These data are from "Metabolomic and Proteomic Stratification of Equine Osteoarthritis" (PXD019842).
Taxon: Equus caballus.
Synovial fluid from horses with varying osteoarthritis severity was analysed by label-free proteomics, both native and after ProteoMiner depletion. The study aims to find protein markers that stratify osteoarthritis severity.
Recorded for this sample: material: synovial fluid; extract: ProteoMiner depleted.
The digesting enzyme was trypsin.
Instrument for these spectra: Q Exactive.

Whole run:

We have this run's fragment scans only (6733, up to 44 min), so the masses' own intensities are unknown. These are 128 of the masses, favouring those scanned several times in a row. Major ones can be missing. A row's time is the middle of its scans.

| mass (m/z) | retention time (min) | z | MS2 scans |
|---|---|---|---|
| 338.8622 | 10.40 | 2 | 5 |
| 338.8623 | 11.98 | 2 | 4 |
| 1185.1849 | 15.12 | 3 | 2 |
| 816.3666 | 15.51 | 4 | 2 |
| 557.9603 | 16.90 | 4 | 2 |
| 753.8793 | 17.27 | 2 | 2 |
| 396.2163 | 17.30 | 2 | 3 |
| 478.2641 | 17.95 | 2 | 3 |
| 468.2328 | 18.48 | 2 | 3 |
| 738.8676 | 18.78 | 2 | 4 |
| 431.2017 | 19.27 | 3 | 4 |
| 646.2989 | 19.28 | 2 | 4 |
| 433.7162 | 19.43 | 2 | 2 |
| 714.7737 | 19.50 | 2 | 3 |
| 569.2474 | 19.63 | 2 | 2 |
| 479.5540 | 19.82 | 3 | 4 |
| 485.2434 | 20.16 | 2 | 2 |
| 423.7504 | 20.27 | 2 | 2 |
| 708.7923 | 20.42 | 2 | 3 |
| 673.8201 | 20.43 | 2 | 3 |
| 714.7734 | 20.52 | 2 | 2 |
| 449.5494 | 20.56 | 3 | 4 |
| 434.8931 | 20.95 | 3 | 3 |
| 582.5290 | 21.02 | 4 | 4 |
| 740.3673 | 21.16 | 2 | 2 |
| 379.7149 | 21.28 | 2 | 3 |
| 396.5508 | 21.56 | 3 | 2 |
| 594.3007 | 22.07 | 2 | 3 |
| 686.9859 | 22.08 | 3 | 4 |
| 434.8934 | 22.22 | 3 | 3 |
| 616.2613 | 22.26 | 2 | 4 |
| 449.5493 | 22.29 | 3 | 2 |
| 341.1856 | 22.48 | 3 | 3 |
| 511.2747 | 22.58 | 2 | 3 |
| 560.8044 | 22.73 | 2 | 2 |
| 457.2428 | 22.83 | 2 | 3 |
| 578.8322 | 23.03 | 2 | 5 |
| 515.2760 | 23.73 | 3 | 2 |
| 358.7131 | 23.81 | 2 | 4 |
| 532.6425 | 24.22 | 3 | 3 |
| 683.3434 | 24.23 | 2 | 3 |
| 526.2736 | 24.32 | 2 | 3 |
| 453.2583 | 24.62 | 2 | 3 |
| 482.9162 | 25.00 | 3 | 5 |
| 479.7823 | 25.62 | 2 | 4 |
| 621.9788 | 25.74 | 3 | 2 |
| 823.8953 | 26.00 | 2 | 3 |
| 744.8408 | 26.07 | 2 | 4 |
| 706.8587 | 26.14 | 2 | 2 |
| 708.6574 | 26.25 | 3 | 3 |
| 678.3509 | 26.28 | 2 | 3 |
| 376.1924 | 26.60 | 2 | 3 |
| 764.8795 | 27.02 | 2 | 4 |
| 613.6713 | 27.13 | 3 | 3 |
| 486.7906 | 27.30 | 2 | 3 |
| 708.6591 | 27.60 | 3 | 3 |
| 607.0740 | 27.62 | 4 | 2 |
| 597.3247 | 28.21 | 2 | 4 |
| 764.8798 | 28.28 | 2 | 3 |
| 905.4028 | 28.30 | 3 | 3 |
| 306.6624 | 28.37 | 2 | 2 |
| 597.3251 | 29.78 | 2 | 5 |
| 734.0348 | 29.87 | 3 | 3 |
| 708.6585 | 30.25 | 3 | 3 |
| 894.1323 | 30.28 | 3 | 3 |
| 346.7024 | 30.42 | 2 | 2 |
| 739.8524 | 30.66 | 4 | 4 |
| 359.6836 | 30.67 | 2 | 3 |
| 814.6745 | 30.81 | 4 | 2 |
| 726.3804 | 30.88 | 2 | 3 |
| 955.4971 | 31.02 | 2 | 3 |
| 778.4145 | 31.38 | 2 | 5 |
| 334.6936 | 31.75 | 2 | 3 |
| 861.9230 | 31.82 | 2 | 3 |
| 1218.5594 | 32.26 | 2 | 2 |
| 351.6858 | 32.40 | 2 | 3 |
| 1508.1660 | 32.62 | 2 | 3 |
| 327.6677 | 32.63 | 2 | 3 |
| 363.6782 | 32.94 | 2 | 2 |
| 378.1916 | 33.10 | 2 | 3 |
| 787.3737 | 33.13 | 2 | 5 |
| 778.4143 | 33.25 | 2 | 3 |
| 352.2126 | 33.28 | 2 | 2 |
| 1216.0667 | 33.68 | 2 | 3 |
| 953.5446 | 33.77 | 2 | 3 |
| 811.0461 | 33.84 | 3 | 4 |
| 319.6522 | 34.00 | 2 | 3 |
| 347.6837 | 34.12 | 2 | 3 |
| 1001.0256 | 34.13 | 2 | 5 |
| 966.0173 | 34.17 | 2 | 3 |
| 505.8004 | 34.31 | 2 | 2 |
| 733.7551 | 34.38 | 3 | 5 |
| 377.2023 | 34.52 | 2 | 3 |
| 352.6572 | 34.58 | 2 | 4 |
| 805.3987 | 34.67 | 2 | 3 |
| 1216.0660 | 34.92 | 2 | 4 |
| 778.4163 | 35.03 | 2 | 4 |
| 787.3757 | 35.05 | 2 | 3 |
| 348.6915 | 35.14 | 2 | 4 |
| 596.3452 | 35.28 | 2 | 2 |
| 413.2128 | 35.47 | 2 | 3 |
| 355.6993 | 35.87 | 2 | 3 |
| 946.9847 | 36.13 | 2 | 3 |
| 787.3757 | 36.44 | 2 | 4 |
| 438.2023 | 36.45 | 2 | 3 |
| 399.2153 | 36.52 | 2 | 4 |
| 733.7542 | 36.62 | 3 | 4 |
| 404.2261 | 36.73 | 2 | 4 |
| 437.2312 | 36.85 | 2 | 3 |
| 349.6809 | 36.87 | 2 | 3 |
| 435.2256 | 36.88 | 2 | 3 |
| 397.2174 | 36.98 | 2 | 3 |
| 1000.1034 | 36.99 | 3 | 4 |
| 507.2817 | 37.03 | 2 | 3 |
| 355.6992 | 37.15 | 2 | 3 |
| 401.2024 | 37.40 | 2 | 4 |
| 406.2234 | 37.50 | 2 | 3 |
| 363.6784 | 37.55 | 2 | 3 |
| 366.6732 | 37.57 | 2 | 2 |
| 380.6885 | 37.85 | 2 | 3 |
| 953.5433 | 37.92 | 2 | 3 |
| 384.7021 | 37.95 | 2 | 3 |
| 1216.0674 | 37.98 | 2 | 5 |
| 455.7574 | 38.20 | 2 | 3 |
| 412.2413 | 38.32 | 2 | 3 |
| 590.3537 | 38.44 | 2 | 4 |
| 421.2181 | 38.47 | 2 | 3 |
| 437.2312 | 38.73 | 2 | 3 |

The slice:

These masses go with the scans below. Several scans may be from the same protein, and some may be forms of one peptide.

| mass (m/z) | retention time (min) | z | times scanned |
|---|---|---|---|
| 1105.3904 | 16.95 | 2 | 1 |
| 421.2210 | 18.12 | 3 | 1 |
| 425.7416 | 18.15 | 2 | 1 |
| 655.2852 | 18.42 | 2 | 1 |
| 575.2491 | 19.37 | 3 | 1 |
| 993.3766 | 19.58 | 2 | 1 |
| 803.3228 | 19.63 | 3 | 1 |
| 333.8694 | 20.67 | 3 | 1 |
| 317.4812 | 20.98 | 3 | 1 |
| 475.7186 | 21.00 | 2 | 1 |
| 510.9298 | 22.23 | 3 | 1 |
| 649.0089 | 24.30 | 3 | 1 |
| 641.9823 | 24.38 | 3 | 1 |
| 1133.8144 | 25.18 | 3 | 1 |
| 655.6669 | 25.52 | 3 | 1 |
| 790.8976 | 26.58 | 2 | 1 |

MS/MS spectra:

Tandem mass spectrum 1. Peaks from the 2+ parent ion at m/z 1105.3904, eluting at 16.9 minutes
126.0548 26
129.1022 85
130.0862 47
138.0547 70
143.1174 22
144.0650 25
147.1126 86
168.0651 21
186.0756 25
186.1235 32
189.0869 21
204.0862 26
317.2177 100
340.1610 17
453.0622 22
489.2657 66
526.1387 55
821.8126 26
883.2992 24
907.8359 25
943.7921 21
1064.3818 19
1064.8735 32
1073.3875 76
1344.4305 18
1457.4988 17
Assignment: DTDGDGKGDAC(cam)DDDM(ox)DGDGIK and a sodium ion in place of a proton (+21.982 Da), position not fixed by the fragments 40%
From: Thrombospondin-4 (THBS4, F7E0P3), if the peptide is right
Assignments: 147.1126: y1, 317.2177: y3, 489.2657: y5, 526.1387: b5, 883.2992: b9, 1344.4305: b13, 129.1022: y1-H2O, 130.0862: y1-NH3, 1073.3875: parent-CH4SO++

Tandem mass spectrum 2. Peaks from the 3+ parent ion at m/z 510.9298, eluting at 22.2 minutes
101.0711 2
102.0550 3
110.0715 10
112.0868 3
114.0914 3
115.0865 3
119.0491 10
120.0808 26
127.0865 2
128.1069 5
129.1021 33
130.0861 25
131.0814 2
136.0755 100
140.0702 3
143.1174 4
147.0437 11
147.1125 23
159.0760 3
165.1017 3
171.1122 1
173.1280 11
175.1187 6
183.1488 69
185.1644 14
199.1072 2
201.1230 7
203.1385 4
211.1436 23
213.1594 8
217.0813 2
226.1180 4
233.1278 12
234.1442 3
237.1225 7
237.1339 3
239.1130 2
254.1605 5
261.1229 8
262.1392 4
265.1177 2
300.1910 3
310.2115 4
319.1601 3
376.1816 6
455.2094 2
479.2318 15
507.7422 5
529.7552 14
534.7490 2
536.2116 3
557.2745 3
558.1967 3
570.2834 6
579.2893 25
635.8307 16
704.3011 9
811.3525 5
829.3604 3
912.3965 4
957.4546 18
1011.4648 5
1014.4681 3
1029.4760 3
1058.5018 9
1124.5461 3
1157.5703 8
Assignment: YPIVTPRPAC(cam)GGDK 99%
From: Aggrecan core protein (ACAN, F7C3C6)
Assignments: 147.1125: y1, 262.1392: y2, 319.1601: y3, 376.1816: y4, 536.2116: y5, 704.3011: y7, 957.4546: y9, 479.2318: y9++, 1058.5018: y10, 529.7552: y10++, 1157.5703: y11, 579.2893: y11++, 635.8307: y12++, 261.1229: b2, 129.1021: y1-H2O, 130.0861: y1-NH3, 570.2834: y11-H2O++, 233.1278: a2, 171.1122: TP-CO internal, 173.1280: VT-CO internal, 183.1488: PI-CO internal, 185.1644: IV-CO internal, 199.1072: TP internal, 201.1230: VT internal, 211.1436: PI internal, 213.1594: IV internal, 254.1605: PR internal, 310.2115: PIV internal, 558.1967: PAC(cam)GGD internal, 112.0868: imm R-NH3, 136.0755: imm Y

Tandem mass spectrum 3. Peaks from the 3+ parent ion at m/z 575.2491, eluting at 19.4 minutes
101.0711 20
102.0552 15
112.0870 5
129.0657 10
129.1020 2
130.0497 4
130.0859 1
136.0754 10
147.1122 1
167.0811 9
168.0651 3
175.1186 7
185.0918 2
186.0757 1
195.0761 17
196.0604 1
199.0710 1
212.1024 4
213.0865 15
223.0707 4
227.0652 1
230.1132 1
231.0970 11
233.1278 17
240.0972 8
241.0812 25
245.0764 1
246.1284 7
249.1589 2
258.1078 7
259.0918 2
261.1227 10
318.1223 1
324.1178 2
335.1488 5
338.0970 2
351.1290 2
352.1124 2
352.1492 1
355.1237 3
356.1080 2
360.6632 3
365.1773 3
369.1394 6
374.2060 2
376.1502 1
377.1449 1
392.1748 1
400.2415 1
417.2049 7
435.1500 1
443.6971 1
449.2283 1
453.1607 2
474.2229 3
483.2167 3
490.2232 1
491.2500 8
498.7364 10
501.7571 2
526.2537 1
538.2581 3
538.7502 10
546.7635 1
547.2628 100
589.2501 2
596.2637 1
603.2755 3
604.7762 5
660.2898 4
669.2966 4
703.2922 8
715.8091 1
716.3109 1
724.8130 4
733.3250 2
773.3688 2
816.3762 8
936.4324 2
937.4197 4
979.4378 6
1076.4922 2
Assignment: EEQEDPYLNDRC(cam)R 99%
From: Fibulin-1 (FBLN1, A0A3Q2GXX5)
Assignments: 175.1186: y1, 335.1488: y2, 491.2500: y3, 246.1284: y3++, 360.6632: y5++, 417.2049: y6++, 498.7364: y7++, 547.2628: y8++, 604.7762: y9++, 669.2966: y10++, 733.3250: y11++, 259.0918: b2, 318.1223: y2-NH3, 474.2229: y3-NH3, 589.2501: y4-NH3, 703.2922: y5-NH3, 352.1492: y5-NH3++, 816.3762: y6-NH3, 979.4378: y7-NH3, 490.2232: y7-NH3++, 1076.4922: y8-NH3, 538.2581: y8-H2O++, 538.7502: y8-NH3++, 596.2637: y9-NH3++, 660.2898: y10-H2O++, 724.8130: y11-NH3++, 241.0812: b2-H2O, 369.1394: b3-H2O, 102.0552: a1, 231.0970: a2, 185.0918: DP-CO internal, 213.0865: DP internal, 227.0652: ED-H2O internal, 230.1132: EQ-CO internal, 233.1278: PY-CO internal, 240.0972: EQ-H2O internal, 245.0764: ED internal, 258.1078: EQ internal, 261.1227: PY internal, 374.2060: PYL internal, 376.1502: DPY internal, 603.2755: PYLND internal, 101.0711: imm Q, 112.0870: imm R-NH3, 136.0754: imm Y

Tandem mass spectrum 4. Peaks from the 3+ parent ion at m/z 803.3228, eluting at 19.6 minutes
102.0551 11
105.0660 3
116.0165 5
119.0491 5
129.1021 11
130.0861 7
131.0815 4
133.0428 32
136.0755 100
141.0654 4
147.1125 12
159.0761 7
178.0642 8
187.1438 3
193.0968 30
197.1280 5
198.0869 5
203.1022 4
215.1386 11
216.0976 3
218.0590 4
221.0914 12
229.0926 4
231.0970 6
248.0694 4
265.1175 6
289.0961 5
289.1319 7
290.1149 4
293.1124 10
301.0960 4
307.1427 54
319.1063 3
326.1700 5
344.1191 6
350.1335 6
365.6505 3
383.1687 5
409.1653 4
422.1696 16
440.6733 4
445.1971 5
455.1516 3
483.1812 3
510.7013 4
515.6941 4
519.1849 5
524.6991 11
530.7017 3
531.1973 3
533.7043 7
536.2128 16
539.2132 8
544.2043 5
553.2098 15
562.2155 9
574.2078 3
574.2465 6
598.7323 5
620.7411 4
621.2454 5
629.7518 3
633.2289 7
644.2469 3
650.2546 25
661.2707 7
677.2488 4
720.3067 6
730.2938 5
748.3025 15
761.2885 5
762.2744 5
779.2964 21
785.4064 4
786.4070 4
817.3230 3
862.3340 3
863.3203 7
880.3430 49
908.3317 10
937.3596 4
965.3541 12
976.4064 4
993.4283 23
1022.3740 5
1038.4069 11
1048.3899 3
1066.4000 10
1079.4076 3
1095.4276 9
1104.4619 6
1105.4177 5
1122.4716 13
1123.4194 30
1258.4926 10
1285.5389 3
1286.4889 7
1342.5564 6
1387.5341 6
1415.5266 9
Assignment: C(cam)QRESSC(cam)GTGYELTENNDC(cam)K 99%
From: Fibulin-1 (FBLN1, A0A3Q2GXX5)
Assignments: 147.1125: y1, 307.1427: y2, 422.1696: y3, 536.2128: y4, 650.2546: y5, 779.2964: y6, 880.3430: y7, 440.6733: y7++, 993.4283: y8, 1122.4716: y9, 1285.5389: y10, 1342.5564: y11, 289.0961: b2, 445.1971: b3, 661.2707: b5, 748.3025: b6, 908.3317: b7, 965.3541: b8, 483.1812: b8++, 1066.4000: b9, 533.7043: b9++, 1123.4194: b10, 562.2155: b10++, 1286.4889: b11, 1415.5266: b12, 129.1021: y1-H2O, 130.0861: y1-NH3, 289.1319: y2-H2O, 290.1149: y2-NH3, 519.1849: y4-NH3, 633.2289: y5-NH3, 761.2885: y6-H2O, 762.2744: y6-NH3, 862.3340: y7-H2O, 863.3203: y7-NH3, 976.4064: y8-NH3, 1104.4619: y9-H2O, 644.2469: b5-NH3, 730.2938: b6-H2O, 365.6505: b6-H2O++, 1048.3899: b9-H2O, 524.6991: b9-H2O++, 1105.4177: b10-H2O, 553.2098: b10-H2O++, 133.0428: a1, 720.3067: a6, 937.3596: a8, 1038.4069: a9, 1095.4276: a10, 1258.4926: a11, 1387.5341: a12, 131.0815: GT-CO internal, 141.0654: GT-H2O internal, 159.0761: GT internal, 187.1438: LT-CO internal, 193.0968: GY-CO internal, 197.1280: LT-H2O internal, 198.0869: GTG-H2O internal, 203.1022: TE-CO internal, 215.1386: LT internal, 216.0976: GTG internal, 218.0590: C(cam)G internal, 221.0914: GY internal, 229.0926: NN internal, 231.0970: TE internal, 248.0694: SC(cam) internal, 265.1175: YE-CO internal, 293.1124: YE internal, 301.0960: C(cam)GT-H2O internal, 319.1063: C(cam)GT internal, 344.1191: NND internal, 350.1335: GYE internal, 102.0551: imm E, 136.0755: imm Y

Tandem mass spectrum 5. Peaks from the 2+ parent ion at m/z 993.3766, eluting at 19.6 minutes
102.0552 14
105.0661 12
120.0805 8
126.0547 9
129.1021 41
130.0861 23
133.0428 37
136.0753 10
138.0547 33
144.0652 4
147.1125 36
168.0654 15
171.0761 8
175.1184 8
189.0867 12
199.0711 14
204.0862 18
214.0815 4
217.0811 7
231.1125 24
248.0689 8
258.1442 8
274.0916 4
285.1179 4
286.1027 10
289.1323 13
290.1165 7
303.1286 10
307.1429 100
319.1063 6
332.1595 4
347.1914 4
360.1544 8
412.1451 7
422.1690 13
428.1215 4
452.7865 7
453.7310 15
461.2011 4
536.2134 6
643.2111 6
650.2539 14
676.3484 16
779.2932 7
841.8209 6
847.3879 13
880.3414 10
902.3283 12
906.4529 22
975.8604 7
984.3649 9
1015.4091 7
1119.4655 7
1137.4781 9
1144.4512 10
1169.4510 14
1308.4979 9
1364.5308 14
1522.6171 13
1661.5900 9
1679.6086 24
Relative to scan 4, this peptide measures about 422.21 Da lighter. The peaks in common include that scan's y1, y2, y3, y4 and y5.
Assignment: ESSC(cam)GTGYELTENNDC(cam)K plus a sodium ion in place of a proton (+21.982 Da), site not determined 90%
From: Fibulin-1 (FBLN1, A0A3Q2GXX5)
Assignments: 147.1125: y1, 307.1429: y2, 422.1690: y3, 536.2134: y4, 650.2539: y5, 902.3283: y7, 1015.4091: y8, 1144.4512: y9, 1364.5308: y11, 1522.6171: y13, 841.8209: y14++, 217.0811: b2, 1679.6086: b15, 129.1021: y1-H2O, 130.0861: y1-NH3, 289.1323: y2-H2O, 290.1165: y2-NH3, 199.0711: b2-H2O, 286.1027: b3-H2O, 1661.5900: b15-H2O, 102.0552: a1, 189.0867: a2, 984.3649: parent-H2O++, 248.0689: SC(cam) internal, 319.1063: C(cam)GT internal, 133.0428: imm C(cam), 136.0753: imm Y

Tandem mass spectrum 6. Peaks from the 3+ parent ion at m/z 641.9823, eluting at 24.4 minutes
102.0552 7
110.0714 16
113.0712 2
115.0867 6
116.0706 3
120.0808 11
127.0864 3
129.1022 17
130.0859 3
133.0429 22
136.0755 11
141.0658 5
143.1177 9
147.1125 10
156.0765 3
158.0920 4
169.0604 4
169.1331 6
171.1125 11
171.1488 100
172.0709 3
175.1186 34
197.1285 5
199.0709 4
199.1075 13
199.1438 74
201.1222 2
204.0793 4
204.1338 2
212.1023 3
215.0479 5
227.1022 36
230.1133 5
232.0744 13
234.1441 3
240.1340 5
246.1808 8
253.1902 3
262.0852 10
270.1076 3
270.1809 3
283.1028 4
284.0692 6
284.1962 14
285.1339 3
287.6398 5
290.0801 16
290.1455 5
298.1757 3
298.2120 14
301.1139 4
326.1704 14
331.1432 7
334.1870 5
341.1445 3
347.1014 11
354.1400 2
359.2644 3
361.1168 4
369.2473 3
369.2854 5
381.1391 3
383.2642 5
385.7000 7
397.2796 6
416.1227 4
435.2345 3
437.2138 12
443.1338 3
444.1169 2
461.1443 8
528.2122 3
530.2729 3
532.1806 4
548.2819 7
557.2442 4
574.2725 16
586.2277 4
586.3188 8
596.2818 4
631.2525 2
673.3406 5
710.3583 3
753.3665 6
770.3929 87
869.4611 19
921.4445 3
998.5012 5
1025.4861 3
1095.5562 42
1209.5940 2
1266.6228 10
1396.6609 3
Assignment: VVVAC(cam)EGNPEVPVHFDR 99%
From: Ribonuclease 4 (RNASE4, W0UVF5)
Assignments: 175.1186: y1, 290.1455: y2, 437.2138: y3, 574.2725: y4, 287.6398: y4++, 673.3406: y5, 770.3929: y6, 385.7000: y6++, 869.4611: y7, 435.2345: y7++, 998.5012: y8, 1095.5562: y9, 548.2819: y9++, 1209.5940: y10, 1266.6228: y11, 199.1438: b2, 298.2120: b3, 369.2473: b4, 158.0920: y1-NH3, 557.2442: y4-NH3, 753.3665: y6-NH3, 171.1488: a2, 143.1177: VA-CO internal, 169.1331: VP-CO internal, 171.1125: VA internal, 172.0709: GN internal, 197.1285: VP internal, 199.1075: PE-CO internal, 204.0793: AC(cam)-CO internal, 212.1023: NP internal, 227.1022: PE internal, 232.0744: AC(cam) internal, 262.0852: C(cam)E-CO internal, 270.1809: VVA internal, 283.1028: EGN-H2O internal, 285.1339: HF internal, 290.0801: C(cam)E internal, 301.1139: EGN internal, 326.1704: PEV internal, 331.1432: VAC(cam) internal, 334.1870: PVH internal, 341.1445: NPE internal, 347.1014: C(cam)EG internal, 361.1168: AC(cam)E internal, 461.1443: C(cam)EGN internal, 596.2818: PVHFD internal, 102.0552: imm E, 110.0714: imm H, 120.0808: imm F, 133.0429: imm C(cam)

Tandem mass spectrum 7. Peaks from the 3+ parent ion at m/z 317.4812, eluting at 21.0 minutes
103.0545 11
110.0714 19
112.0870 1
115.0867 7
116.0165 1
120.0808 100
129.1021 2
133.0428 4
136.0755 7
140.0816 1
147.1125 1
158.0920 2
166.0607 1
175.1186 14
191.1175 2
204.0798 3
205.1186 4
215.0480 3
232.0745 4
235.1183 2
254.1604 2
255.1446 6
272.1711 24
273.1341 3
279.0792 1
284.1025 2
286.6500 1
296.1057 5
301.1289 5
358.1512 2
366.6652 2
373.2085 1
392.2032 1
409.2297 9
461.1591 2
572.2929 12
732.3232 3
Assignment: FAC(cam)YHPR 99%
From: C4a anaphylatoxin (LOC100059239, A0A9L0R7H5)
Assignments: 175.1186: y1, 272.1711: y2, 409.2297: y3, 205.1186: y3++, 572.2929: y4, 286.6500: y4++, 732.3232: y5, 366.6652: y5++, 158.0920: y1-NH3, 254.1604: y2-H2O, 255.1446: y2-NH3, 392.2032: y3-NH3, 358.1512: y5-NH3++, 191.1175: a2, 204.0798: AC(cam)-CO internal, 232.0745: AC(cam) internal, 235.1183: HP internal, 273.1341: YH-CO internal, 301.1289: YH internal, 461.1591: C(cam)YH internal, 110.0714: imm H, 112.0870: imm R-NH3, 120.0808: imm F, 133.0428: imm C(cam), 136.0755: imm Y

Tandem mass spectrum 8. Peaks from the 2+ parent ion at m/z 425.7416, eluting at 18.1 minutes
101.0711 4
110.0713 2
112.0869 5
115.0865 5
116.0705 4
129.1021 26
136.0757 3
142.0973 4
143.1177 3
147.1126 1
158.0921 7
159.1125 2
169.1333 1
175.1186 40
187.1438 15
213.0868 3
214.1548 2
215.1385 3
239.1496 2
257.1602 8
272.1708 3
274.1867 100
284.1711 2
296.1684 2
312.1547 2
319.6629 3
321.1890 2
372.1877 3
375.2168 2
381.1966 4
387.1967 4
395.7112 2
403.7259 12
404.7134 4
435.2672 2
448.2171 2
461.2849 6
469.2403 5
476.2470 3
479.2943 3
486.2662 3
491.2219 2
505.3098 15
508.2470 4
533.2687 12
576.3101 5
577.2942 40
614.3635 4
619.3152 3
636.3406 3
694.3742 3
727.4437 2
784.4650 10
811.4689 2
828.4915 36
Assignment: TIKPDVR, carrying a sodium ion in place of a proton (+21.982 Da) at an undetermined site 90%
From: Fibronectin (FN1, Q28377)
Assignments: 175.1186: y1, 274.1867: y2, 508.2470: y4, 636.3406: y5, 375.2168: y6++, 215.1385: b2, 577.2942: b5, 158.0921: y1-NH3, 257.1602: y2-NH3, 491.2219: y4-NH3, 619.3152: y5-NH3, 187.1438: a2, 476.2470: IKPD(na) internal, 112.0869: imm R-NH3

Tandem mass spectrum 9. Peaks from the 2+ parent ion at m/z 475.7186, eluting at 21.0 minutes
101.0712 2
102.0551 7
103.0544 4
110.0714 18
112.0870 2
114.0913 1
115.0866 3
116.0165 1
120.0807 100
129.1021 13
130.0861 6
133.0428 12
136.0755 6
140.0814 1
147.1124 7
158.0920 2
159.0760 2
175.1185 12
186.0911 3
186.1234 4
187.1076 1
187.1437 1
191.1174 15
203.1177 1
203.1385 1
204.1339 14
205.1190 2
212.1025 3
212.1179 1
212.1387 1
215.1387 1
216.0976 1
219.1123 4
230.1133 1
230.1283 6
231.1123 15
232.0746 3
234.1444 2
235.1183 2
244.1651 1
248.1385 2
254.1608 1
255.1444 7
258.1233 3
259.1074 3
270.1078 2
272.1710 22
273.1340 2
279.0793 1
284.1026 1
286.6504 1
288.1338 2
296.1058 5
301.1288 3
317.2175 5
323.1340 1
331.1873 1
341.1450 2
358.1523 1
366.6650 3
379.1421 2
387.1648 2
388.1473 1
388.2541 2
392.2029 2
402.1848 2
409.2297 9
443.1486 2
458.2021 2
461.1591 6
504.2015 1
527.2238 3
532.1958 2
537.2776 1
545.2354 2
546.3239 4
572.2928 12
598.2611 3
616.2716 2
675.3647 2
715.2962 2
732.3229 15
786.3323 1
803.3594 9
The same neutral mass as scan 7, at another charge and at about the same time. The peaks in common include scan 7's y1, y2, y3, y4, y4++, y5 and y5++.
Assignment: FAC(cam)YHPR 99%
From: C4a anaphylatoxin (LOC100059239, A0A9L0R7H5)
Assignments: 175.1185: y1, 272.1710: y2, 409.2297: y3, 572.2928: y4, 286.6504: y4++, 732.3229: y5, 366.6650: y5++, 803.3594: y6, 402.1848: y6++, 219.1123: b2, 379.1421: b3, 158.0920: y1-NH3, 254.1608: y2-H2O, 255.1444: y2-NH3, 392.2029: y3-NH3, 715.2962: y5-NH3, 358.1523: y5-NH3++, 786.3323: y6-NH3, 191.1174: a2, 232.0746: AC(cam) internal, 235.1183: HP internal, 273.1340: YH-CO internal, 301.1288: YH internal, 461.1591: C(cam)YH internal, 532.1958: AC(cam)YH internal, 110.0714: imm H, 112.0870: imm R-NH3, 120.0807: imm F, 133.0428: imm C(cam), 136.0755: imm Y

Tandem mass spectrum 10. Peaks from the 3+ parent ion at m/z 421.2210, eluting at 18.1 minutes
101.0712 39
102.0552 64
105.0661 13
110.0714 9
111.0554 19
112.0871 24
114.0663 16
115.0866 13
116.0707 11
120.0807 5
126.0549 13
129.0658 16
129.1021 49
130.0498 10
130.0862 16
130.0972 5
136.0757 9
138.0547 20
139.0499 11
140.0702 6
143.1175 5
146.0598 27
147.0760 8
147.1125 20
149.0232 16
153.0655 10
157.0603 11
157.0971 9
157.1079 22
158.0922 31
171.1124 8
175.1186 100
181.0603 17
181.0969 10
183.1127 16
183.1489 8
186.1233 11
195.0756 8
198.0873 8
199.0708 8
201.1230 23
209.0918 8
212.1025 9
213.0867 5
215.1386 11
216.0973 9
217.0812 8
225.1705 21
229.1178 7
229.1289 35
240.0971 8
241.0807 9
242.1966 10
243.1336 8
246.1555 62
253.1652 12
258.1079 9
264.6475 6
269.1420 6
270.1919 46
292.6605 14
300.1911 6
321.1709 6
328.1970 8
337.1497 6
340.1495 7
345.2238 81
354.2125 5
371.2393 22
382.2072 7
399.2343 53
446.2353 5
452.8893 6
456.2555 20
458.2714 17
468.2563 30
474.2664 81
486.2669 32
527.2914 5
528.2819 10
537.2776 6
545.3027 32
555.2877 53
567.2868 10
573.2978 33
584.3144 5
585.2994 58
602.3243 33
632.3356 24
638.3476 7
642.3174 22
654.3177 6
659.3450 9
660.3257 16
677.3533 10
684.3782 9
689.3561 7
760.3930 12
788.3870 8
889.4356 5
Assignment: RLESSSQEVAR 99%
From: Myocilin (MYOC, F6QKR7)
Assignments: 175.1186: y1, 246.1555: y2, 345.2238: y3, 474.2664: y4, 602.3243: y5, 689.3561: y6, 270.1919: b2, 399.2343: b3, 486.2669: b4, 573.2978: b5, 660.3257: b6, 788.3870: b7, 157.1079: y1-H2O, 158.0922: y1-NH3, 229.1289: y2-NH3, 328.1970: y3-NH3, 456.2555: y4-H2O, 584.3144: y5-H2O, 585.2994: y5-NH3, 292.6605: y5-H2O++, 253.1652: b2-NH3, 382.2072: b3-NH3, 468.2563: b4-H2O, 555.2877: b5-H2O, 642.3174: b6-H2O, 242.1966: a2, 371.2393: a3, 458.2714: a4, 545.3027: a5, 632.3356: a6, 760.3930: a7, 143.1175: VA-CO internal, 171.1124: VA internal, 198.0873: SQ-H2O internal, 199.0708: ES-H2O internal, 201.1230: EV-CO internal, 215.1386: LE-CO internal, 216.0973: SQ internal, 217.0812: ES internal, 229.1178: EV internal, 240.0971: QE-H2O internal, 243.1336: LE internal, 258.1079: QE internal, 101.0712: imm Q, 102.0552: imm E, 112.0871: imm R-NH3

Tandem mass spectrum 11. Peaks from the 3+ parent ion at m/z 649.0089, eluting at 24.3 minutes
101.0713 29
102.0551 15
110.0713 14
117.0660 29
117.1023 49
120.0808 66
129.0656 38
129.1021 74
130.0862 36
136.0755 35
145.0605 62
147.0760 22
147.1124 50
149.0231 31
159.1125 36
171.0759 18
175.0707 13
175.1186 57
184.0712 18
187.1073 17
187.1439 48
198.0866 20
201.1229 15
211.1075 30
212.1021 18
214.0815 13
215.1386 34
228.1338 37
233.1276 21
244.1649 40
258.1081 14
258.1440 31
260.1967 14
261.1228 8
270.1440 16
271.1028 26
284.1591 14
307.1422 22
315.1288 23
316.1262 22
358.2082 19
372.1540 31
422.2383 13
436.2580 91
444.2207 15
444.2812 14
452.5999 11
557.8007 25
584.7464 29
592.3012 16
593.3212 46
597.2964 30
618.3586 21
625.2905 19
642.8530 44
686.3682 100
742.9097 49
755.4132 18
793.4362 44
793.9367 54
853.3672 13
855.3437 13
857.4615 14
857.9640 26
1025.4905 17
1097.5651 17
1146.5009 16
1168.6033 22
Assignment: SGSGATLSVAGADVQALRER 99%
From: Sulfhydryl oxidase (QSOX1, A0A9L0S1K0)
Assignments: 175.1186: y1, 436.2580: y7++, 557.8007: y10++, 593.3212: y11++, 642.8530: y12++, 686.3682: y13++, 742.9097: y14++, 793.4362: y15++, 857.4615: y17++, 145.0605: b2, 755.4132: y6-NH3, 1097.5651: y10-NH3, 1168.6033: y11-NH3, 214.0815: b3-H2O, 271.1028: b4-H2O, 117.0660: a2, 228.1338: VAG internal, 258.1440: SVA internal, 315.1288: AGAD internal, 101.0713: imm Q, 102.0551: imm E, 793.9367: y15++ 13C, 857.9640: y17++ 13C

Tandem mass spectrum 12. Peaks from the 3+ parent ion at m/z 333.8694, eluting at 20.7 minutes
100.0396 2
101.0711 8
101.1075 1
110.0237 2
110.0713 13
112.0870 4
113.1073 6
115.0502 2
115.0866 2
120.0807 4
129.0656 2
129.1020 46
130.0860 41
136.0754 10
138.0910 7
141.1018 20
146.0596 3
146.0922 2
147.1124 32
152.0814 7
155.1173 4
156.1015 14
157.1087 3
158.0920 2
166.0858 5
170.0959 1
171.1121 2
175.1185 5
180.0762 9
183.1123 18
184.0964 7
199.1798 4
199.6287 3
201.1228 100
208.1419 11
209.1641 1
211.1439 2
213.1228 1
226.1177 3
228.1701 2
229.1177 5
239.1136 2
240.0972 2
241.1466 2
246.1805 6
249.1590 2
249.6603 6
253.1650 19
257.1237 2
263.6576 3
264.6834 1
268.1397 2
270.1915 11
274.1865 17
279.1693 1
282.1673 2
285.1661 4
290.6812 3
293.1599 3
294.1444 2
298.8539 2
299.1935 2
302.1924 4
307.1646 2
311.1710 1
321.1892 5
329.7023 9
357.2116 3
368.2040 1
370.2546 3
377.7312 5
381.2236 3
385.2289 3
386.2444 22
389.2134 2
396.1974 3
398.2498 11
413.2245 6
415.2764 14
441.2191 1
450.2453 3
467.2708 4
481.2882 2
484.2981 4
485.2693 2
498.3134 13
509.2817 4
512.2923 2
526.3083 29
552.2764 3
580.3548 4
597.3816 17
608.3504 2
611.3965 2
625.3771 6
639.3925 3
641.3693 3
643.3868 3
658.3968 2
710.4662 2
Assignment: DLLRQQVK 95%
From: Thrombospondin-4 (THBS4, F7E0P3)
Assignments: 147.1124: y1, 246.1805: y2, 658.3968: y5, 329.7023: y5++, 386.2444: y6++, 229.1177: b2, 129.1020: y1-H2O, 130.0860: y1-NH3, 228.1701: y2-H2O, 357.2116: y3-NH3, 485.2693: y4-NH3, 641.3693: y5-NH3, 321.1892: y5-NH3++, 377.7312: y6-NH3++, 608.3504: b5-H2O, 201.1228: a2, 398.2498: LRQ internal, 413.2245: RQQ internal, 512.2923: RQQV internal, 526.3083: LRQQ internal, 101.0711: imm Q, 101.1075: imm K, 112.0870: imm R-NH3

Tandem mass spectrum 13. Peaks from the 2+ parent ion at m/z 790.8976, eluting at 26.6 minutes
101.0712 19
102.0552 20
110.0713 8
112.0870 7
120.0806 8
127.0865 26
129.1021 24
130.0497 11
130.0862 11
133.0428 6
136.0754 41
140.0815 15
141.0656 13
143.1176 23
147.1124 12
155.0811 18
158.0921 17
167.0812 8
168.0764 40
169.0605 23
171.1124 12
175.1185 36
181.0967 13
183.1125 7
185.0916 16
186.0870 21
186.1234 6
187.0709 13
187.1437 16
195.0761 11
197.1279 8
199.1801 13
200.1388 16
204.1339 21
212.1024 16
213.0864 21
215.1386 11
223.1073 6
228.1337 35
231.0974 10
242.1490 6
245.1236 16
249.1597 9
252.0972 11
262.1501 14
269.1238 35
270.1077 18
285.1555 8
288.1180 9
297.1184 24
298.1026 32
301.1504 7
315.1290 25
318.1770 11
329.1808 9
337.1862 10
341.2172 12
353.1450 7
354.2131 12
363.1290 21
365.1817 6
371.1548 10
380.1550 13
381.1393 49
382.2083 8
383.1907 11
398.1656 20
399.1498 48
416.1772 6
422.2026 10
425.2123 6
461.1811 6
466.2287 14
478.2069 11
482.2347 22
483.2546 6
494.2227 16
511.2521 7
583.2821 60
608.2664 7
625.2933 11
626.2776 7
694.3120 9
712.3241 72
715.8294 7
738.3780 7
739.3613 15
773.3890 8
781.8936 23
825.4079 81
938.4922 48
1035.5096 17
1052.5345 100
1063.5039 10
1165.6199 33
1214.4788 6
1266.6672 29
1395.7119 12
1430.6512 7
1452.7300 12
Assignment: QGETLNLLETGYSR 99%
From: Extracellular matrix protein 1 (ECM1, F6QYS3)
Assignments: 175.1185: y1, 262.1501: y2, 425.2123: y3, 482.2347: y4, 583.2821: y5, 712.3241: y6, 825.4079: y7, 938.4922: y8, 1052.5345: y9, 1165.6199: y10, 1266.6672: y11, 1395.7119: y12, 1452.7300: y13, 186.0870: b2, 315.1290: b3, 416.1772: b4, 245.1236: y2-NH3, 694.3120: y6-H2O, 1035.5096: y9-NH3, 168.0764: b2-H2O, 169.0605: b2-NH3, 297.1184: b3-H2O, 298.1026: b3-NH3, 398.1656: b4-H2O, 399.1498: b4-NH3, 511.2521: b5-H2O, 625.2933: b6-H2O, 626.2776: b6-NH3, 738.3780: b7-H2O, 739.3613: b7-NH3, 101.0712: a1, 158.0921: a2, 781.8936: parent-H2O++, 187.0709: GE internal, 187.1437: TL-CO internal, 197.1279: TL-H2O internal, 200.1388: LN-CO internal, 213.0864: ET-H2O internal, 215.1386: TL internal, 228.1337: LN internal, 231.0974: ET internal, 270.1077: GET-H2O internal, 288.1180: GET internal, 329.1808: TLN internal, 341.2172: LNL internal, 102.0552: imm E, 112.0870: imm R-NH3, 136.0754: imm Y

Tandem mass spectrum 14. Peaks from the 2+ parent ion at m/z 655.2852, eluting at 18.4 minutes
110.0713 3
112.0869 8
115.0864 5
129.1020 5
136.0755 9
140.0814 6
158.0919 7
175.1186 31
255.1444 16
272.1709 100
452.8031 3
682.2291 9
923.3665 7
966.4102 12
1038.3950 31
Assignment: DTEQADQIDPR, carrying a sodium ion in place of a proton (+21.982 Da) at an undetermined site 40%
From: Vitamin K-dependent protein C (PROC, A0A5F5PZL5), if the peptide is right
Assignments: 175.1186: y1, 272.1709: y2, 682.2291: b6, 923.3665: b8, 1038.3950: b9, 158.0919: y1-NH3, 255.1444: y2-NH3, 112.0869: imm R-NH3

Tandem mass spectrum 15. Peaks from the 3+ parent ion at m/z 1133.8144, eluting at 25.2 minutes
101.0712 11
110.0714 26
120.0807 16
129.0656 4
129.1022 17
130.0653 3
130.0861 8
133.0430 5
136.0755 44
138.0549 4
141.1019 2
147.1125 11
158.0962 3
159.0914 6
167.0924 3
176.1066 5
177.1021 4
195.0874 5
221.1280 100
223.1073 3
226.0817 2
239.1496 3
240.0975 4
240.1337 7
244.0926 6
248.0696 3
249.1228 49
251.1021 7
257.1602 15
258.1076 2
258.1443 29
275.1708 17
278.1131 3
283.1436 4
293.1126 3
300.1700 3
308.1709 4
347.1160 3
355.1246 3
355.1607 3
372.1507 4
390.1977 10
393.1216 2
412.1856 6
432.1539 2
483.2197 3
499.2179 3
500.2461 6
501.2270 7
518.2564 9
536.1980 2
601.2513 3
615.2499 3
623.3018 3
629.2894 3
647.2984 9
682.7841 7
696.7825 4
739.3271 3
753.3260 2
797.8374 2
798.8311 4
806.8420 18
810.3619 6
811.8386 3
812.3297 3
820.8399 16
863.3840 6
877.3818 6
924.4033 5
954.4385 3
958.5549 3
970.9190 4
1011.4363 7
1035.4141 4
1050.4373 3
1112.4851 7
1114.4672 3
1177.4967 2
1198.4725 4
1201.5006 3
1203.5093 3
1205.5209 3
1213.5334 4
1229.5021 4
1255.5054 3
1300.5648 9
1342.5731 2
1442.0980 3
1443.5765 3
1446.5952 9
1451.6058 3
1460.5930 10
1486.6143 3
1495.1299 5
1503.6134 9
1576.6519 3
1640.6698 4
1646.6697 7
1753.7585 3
Assignment: TFYSC(cam)TTEGRQDGHLWC(cam)STTSNYEQDQK 99%
From: Fibronectin (FN1, Q28377)
Assignments: 147.1125: y1, 275.1708: y2, 390.1977: y3, 518.2564: y4, 647.2984: y5, 810.3619: y6, 924.4033: y7, 1011.4363: y8, 1112.4851: y9, 1213.5334: y10, 1300.5648: y11, 1460.5930: y12, 1646.6697: y13, 1205.5209: y20++, 249.1228: b2, 412.1856: b3, 499.2179: b4, 1203.5093: b10, 1446.5952: b12, 1503.6134: b13, 1640.6698: b14, 820.8399: b14++, 1753.7585: b15, 877.3818: b15++, 1050.4373: b17++, 129.1022: y1-H2O, 130.0861: y1-NH3, 257.1602: y2-H2O, 258.1443: y2-NH3, 500.2461: y4-H2O, 501.2270: y4-NH3, 629.2894: y5-H2O, 1443.5765: y12-NH3, 1442.0980: y24-H2O++, 811.8386: b14-H2O++, 812.3297: b14-NH3++, 1229.5021: b21-H2O++, 221.1280: a2, 167.0924: GH-CO internal, 195.0874: GH internal, 223.1073: YS-CO internal, 240.0975: EQ-H2O internal, 244.0926: QD internal, 248.0696: SC(cam) internal, 251.1021: YS internal, 258.1076: EQ internal, 278.1131: NY internal, 293.1126: YE internal, 300.1700: LW internal, 308.1709: GHL internal, 347.1160: WC(cam) internal, 372.1507: QDQ internal, 536.1980: YEQD internal, 101.0712: imm Q, 110.0714: imm H, 120.0807: imm F, 133.0430: imm C(cam), 136.0755: imm Y, 159.0914: imm W

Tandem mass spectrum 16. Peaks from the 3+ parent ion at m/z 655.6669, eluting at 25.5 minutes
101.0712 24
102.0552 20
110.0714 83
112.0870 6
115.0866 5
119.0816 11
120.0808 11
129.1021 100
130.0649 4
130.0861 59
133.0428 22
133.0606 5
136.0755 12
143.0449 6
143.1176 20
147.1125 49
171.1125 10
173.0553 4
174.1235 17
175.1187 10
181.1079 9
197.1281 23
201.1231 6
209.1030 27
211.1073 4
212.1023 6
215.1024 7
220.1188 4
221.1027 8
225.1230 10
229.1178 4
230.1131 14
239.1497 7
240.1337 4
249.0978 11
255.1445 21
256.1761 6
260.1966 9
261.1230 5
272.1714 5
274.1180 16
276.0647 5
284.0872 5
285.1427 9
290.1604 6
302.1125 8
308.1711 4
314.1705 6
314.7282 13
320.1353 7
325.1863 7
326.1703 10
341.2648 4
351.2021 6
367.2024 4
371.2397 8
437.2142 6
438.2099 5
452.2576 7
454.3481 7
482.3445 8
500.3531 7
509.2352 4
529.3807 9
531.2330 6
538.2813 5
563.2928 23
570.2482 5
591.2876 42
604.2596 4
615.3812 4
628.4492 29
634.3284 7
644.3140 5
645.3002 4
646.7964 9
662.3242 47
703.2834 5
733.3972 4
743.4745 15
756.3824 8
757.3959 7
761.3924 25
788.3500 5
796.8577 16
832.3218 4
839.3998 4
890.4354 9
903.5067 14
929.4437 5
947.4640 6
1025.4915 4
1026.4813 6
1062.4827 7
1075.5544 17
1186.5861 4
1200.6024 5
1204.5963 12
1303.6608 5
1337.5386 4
Assignment: (pyro)-QLTQHAVEGDC(cam)DVRLLK 99%
From: Alpha-2-HS-glycoprotein (AHSG, A0A5F5Q0V8)
Assignments: 147.1125: y1, 260.1966: y2, 529.3807: y4, 628.4492: y5, 314.7282: y5++, 743.4745: y6, 903.5067: y7, 452.2576: y7++, 1075.5544: y9, 538.2813: y9++, 1204.5963: y10, 1303.6608: y11, 756.3824: y13++, 225.1230: b2, 326.1703: b3, 591.2876: b5, 662.3242: b6, 761.3924: b7, 890.4354: b8, 947.4640: b9, 1062.4827: b10, 1337.5386: b12, 796.8577: b14++, 129.1021: y1-H2O, 130.0861: y1-NH3, 1186.5861: y10-H2O, 644.3140: b6-H2O, 645.3002: b6-NH3, 929.4437: b9-H2O, 788.3500: b14-NH3++, 197.1281: a2, 563.2928: a5, 634.3284: a6, 733.3972: a7, 143.1176: AV-CO internal, 171.1125: AV internal, 173.0553: GD internal, 181.1079: HA-CO internal, 201.1231: VE-CO internal, 209.1030: HA internal, 211.1073: VE-H2O internal, 212.1023: TQ-H2O internal, 215.1024: DV internal, 229.1178: VE internal, 230.1131: TQ internal, 256.1761: VR internal, 276.0647: DC(cam) internal, 308.1711: HAV internal, 437.2142: HAVE internal, 438.2099: TQHA internal, 482.3445: VRLL internal, 531.2330: C(cam)DVR internal, 101.0712: imm Q, 102.0552: imm E, 110.0714: imm H, 112.0870: imm R-NH3, 133.0428: imm C(cam)

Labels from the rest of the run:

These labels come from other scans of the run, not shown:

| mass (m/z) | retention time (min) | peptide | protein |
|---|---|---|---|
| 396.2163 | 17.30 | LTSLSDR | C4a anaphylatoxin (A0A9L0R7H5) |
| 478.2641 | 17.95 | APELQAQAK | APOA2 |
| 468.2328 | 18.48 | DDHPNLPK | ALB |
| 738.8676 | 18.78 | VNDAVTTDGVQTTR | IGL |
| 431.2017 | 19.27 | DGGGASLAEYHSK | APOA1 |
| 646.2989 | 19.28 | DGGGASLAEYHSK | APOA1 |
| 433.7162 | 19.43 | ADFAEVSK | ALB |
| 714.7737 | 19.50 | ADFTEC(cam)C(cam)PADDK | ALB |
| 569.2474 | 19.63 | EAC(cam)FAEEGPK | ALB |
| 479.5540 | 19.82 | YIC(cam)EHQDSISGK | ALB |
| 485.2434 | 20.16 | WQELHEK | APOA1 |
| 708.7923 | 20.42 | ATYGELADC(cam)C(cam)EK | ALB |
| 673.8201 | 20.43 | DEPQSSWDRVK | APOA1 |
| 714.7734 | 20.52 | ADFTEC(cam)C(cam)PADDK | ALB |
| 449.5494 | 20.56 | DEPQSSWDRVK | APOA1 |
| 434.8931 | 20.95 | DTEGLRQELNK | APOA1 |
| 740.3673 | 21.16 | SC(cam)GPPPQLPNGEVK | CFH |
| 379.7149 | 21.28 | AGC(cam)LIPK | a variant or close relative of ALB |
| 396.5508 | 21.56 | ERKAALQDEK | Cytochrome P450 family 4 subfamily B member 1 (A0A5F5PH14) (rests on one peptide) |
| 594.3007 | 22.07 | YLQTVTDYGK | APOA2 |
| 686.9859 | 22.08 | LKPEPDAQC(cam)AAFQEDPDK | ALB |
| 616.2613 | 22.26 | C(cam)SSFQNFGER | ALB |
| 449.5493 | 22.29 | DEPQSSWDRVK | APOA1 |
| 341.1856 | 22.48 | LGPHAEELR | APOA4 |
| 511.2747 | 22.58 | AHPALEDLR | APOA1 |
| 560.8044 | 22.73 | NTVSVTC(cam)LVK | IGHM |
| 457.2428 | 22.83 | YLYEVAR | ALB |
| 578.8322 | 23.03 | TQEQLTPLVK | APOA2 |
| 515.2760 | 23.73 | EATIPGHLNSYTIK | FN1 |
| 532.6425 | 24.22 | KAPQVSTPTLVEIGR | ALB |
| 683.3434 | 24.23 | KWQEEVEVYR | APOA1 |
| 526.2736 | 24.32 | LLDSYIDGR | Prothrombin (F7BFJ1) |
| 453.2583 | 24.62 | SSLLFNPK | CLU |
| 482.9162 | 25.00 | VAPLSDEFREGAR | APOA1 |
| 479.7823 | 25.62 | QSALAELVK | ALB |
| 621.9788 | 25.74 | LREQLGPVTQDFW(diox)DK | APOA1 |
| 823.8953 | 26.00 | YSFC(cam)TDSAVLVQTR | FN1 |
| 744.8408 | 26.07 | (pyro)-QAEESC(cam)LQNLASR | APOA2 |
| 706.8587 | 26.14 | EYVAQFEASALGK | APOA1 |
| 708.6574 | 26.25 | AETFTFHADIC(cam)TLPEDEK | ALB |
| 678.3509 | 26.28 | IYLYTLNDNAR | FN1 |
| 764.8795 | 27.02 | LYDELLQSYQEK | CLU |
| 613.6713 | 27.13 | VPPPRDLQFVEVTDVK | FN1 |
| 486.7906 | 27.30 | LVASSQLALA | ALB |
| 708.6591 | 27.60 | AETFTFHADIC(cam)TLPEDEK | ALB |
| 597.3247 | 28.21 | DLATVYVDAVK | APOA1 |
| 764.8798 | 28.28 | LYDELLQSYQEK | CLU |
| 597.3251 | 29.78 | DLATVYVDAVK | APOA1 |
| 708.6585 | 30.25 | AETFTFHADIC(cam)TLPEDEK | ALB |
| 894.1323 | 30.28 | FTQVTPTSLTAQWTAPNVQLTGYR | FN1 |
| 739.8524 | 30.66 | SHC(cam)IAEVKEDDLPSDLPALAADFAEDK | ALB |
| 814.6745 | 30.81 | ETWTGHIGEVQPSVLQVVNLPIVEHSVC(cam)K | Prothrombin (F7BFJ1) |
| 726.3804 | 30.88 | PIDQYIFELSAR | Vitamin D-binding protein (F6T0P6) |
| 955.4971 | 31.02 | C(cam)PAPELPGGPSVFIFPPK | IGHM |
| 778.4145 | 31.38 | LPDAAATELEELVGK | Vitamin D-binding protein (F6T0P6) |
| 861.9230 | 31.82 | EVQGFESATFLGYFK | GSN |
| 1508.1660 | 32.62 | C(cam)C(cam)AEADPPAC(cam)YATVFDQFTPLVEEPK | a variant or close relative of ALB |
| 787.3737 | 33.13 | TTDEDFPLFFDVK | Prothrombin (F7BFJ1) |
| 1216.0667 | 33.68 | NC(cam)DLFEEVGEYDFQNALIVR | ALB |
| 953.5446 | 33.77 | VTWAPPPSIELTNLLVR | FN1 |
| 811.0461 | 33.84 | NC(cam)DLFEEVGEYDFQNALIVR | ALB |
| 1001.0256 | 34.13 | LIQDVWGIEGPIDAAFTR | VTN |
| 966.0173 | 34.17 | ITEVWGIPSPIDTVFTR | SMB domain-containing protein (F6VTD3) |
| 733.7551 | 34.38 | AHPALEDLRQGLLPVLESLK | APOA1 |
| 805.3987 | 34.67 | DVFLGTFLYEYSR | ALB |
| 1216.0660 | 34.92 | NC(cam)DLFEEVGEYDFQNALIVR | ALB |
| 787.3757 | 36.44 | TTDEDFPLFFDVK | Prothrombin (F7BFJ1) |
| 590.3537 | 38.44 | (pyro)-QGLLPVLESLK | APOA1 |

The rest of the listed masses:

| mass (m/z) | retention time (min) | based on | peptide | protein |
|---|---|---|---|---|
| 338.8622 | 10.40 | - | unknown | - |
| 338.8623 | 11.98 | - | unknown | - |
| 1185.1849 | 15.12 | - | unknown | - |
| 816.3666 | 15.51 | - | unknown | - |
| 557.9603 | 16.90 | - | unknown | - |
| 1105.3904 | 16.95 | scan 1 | DTDGDGKGDAC(cam)DDDM(ox)DGDGIK + a sodium ion in place of a proton (+21.982 Da) (site open) (only a guess) | THBS4, if the peptide is right |
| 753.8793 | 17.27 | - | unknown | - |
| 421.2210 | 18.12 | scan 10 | RLESSSQEVAR | MYOC |
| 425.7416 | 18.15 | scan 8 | TIKPDVR plus a sodium ion in place of a proton (+21.982 Da), site not determined | FN1 |
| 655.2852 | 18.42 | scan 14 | DTEQADQIDPR with a sodium ion in place of a proton (+21.982 Da) (unlocalised) (only a guess) | PROC, if the peptide is right |
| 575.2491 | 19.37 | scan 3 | EEQEDPYLNDRC(cam)R | FBLN1 |
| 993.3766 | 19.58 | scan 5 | ESSC(cam)GTGYELTENNDC(cam)K and a sodium ion in place of a proton (+21.982 Da), position not fixed by the fragments | FBLN1 |
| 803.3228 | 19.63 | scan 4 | C(cam)QRESSC(cam)GTGYELTENNDC(cam)K | FBLN1 |
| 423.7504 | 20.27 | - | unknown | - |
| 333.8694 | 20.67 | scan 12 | DLLRQQVK | THBS4 |
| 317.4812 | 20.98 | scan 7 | FAC(cam)YHPR | C4a anaphylatoxin (A0A9L0R7H5) |
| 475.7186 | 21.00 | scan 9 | FAC(cam)YHPR | C4a anaphylatoxin (A0A9L0R7H5) |
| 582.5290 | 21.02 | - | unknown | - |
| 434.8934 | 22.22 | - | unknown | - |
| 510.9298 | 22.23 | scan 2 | YPIVTPRPAC(cam)GGDK | ACAN |
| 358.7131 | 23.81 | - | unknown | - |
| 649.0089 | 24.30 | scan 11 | SGSGATLSVAGADVQALRER | QSOX1 |
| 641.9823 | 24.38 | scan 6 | VVVAC(cam)EGNPEVPVHFDR | RNASE4 |
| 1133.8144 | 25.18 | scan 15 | TFYSC(cam)TTEGRQDGHLWC(cam)STTSNYEQDQK | FN1 |
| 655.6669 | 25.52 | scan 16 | (pyro)-QLTQHAVEGDC(cam)DVRLLK | AHSG |
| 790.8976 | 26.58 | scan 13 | QGETLNLLETGYSR | ECM1 |
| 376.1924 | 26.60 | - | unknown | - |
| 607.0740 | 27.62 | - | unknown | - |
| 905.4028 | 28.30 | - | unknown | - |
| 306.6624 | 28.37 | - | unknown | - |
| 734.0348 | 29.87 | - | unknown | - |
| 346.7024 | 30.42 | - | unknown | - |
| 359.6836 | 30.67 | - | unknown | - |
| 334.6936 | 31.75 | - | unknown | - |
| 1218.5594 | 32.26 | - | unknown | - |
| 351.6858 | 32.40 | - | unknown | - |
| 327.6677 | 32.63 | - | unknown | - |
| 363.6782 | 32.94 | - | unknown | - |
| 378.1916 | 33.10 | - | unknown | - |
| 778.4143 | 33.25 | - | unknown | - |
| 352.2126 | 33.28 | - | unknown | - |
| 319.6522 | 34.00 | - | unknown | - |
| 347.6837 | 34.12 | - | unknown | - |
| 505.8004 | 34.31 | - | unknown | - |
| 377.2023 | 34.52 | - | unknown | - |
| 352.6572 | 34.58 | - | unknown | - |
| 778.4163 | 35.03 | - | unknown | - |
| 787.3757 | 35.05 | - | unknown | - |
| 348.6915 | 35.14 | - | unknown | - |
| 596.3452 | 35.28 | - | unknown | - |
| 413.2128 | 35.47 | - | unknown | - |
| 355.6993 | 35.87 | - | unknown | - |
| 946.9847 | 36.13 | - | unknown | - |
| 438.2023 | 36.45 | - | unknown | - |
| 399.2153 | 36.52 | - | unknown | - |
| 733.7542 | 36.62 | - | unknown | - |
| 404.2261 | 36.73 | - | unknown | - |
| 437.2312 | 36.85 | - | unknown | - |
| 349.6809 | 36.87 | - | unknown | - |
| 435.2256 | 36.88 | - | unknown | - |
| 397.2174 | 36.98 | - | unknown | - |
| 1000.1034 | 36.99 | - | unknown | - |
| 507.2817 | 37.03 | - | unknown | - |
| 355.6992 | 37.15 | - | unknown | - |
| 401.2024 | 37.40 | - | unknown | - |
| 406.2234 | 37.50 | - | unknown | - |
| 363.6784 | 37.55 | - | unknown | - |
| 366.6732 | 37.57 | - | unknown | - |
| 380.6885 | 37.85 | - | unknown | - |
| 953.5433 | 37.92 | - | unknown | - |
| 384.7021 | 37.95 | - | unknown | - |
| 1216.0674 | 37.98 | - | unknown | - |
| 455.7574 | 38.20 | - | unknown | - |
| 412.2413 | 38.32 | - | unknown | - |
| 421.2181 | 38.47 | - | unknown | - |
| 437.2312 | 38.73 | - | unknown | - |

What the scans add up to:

- Scans 3, 4 and 5: 3 peptides of Fibulin-1 (FBLN1, A0A3Q2GXX5). These scans cover residues 171-183 and 244-263 of its 705 residues.
- Scans 8 and 15: 2 peptides of Fibronectin (FN1, Q28377). These scans cover residues 370-397 and 1951-1957 of its 2477 residues.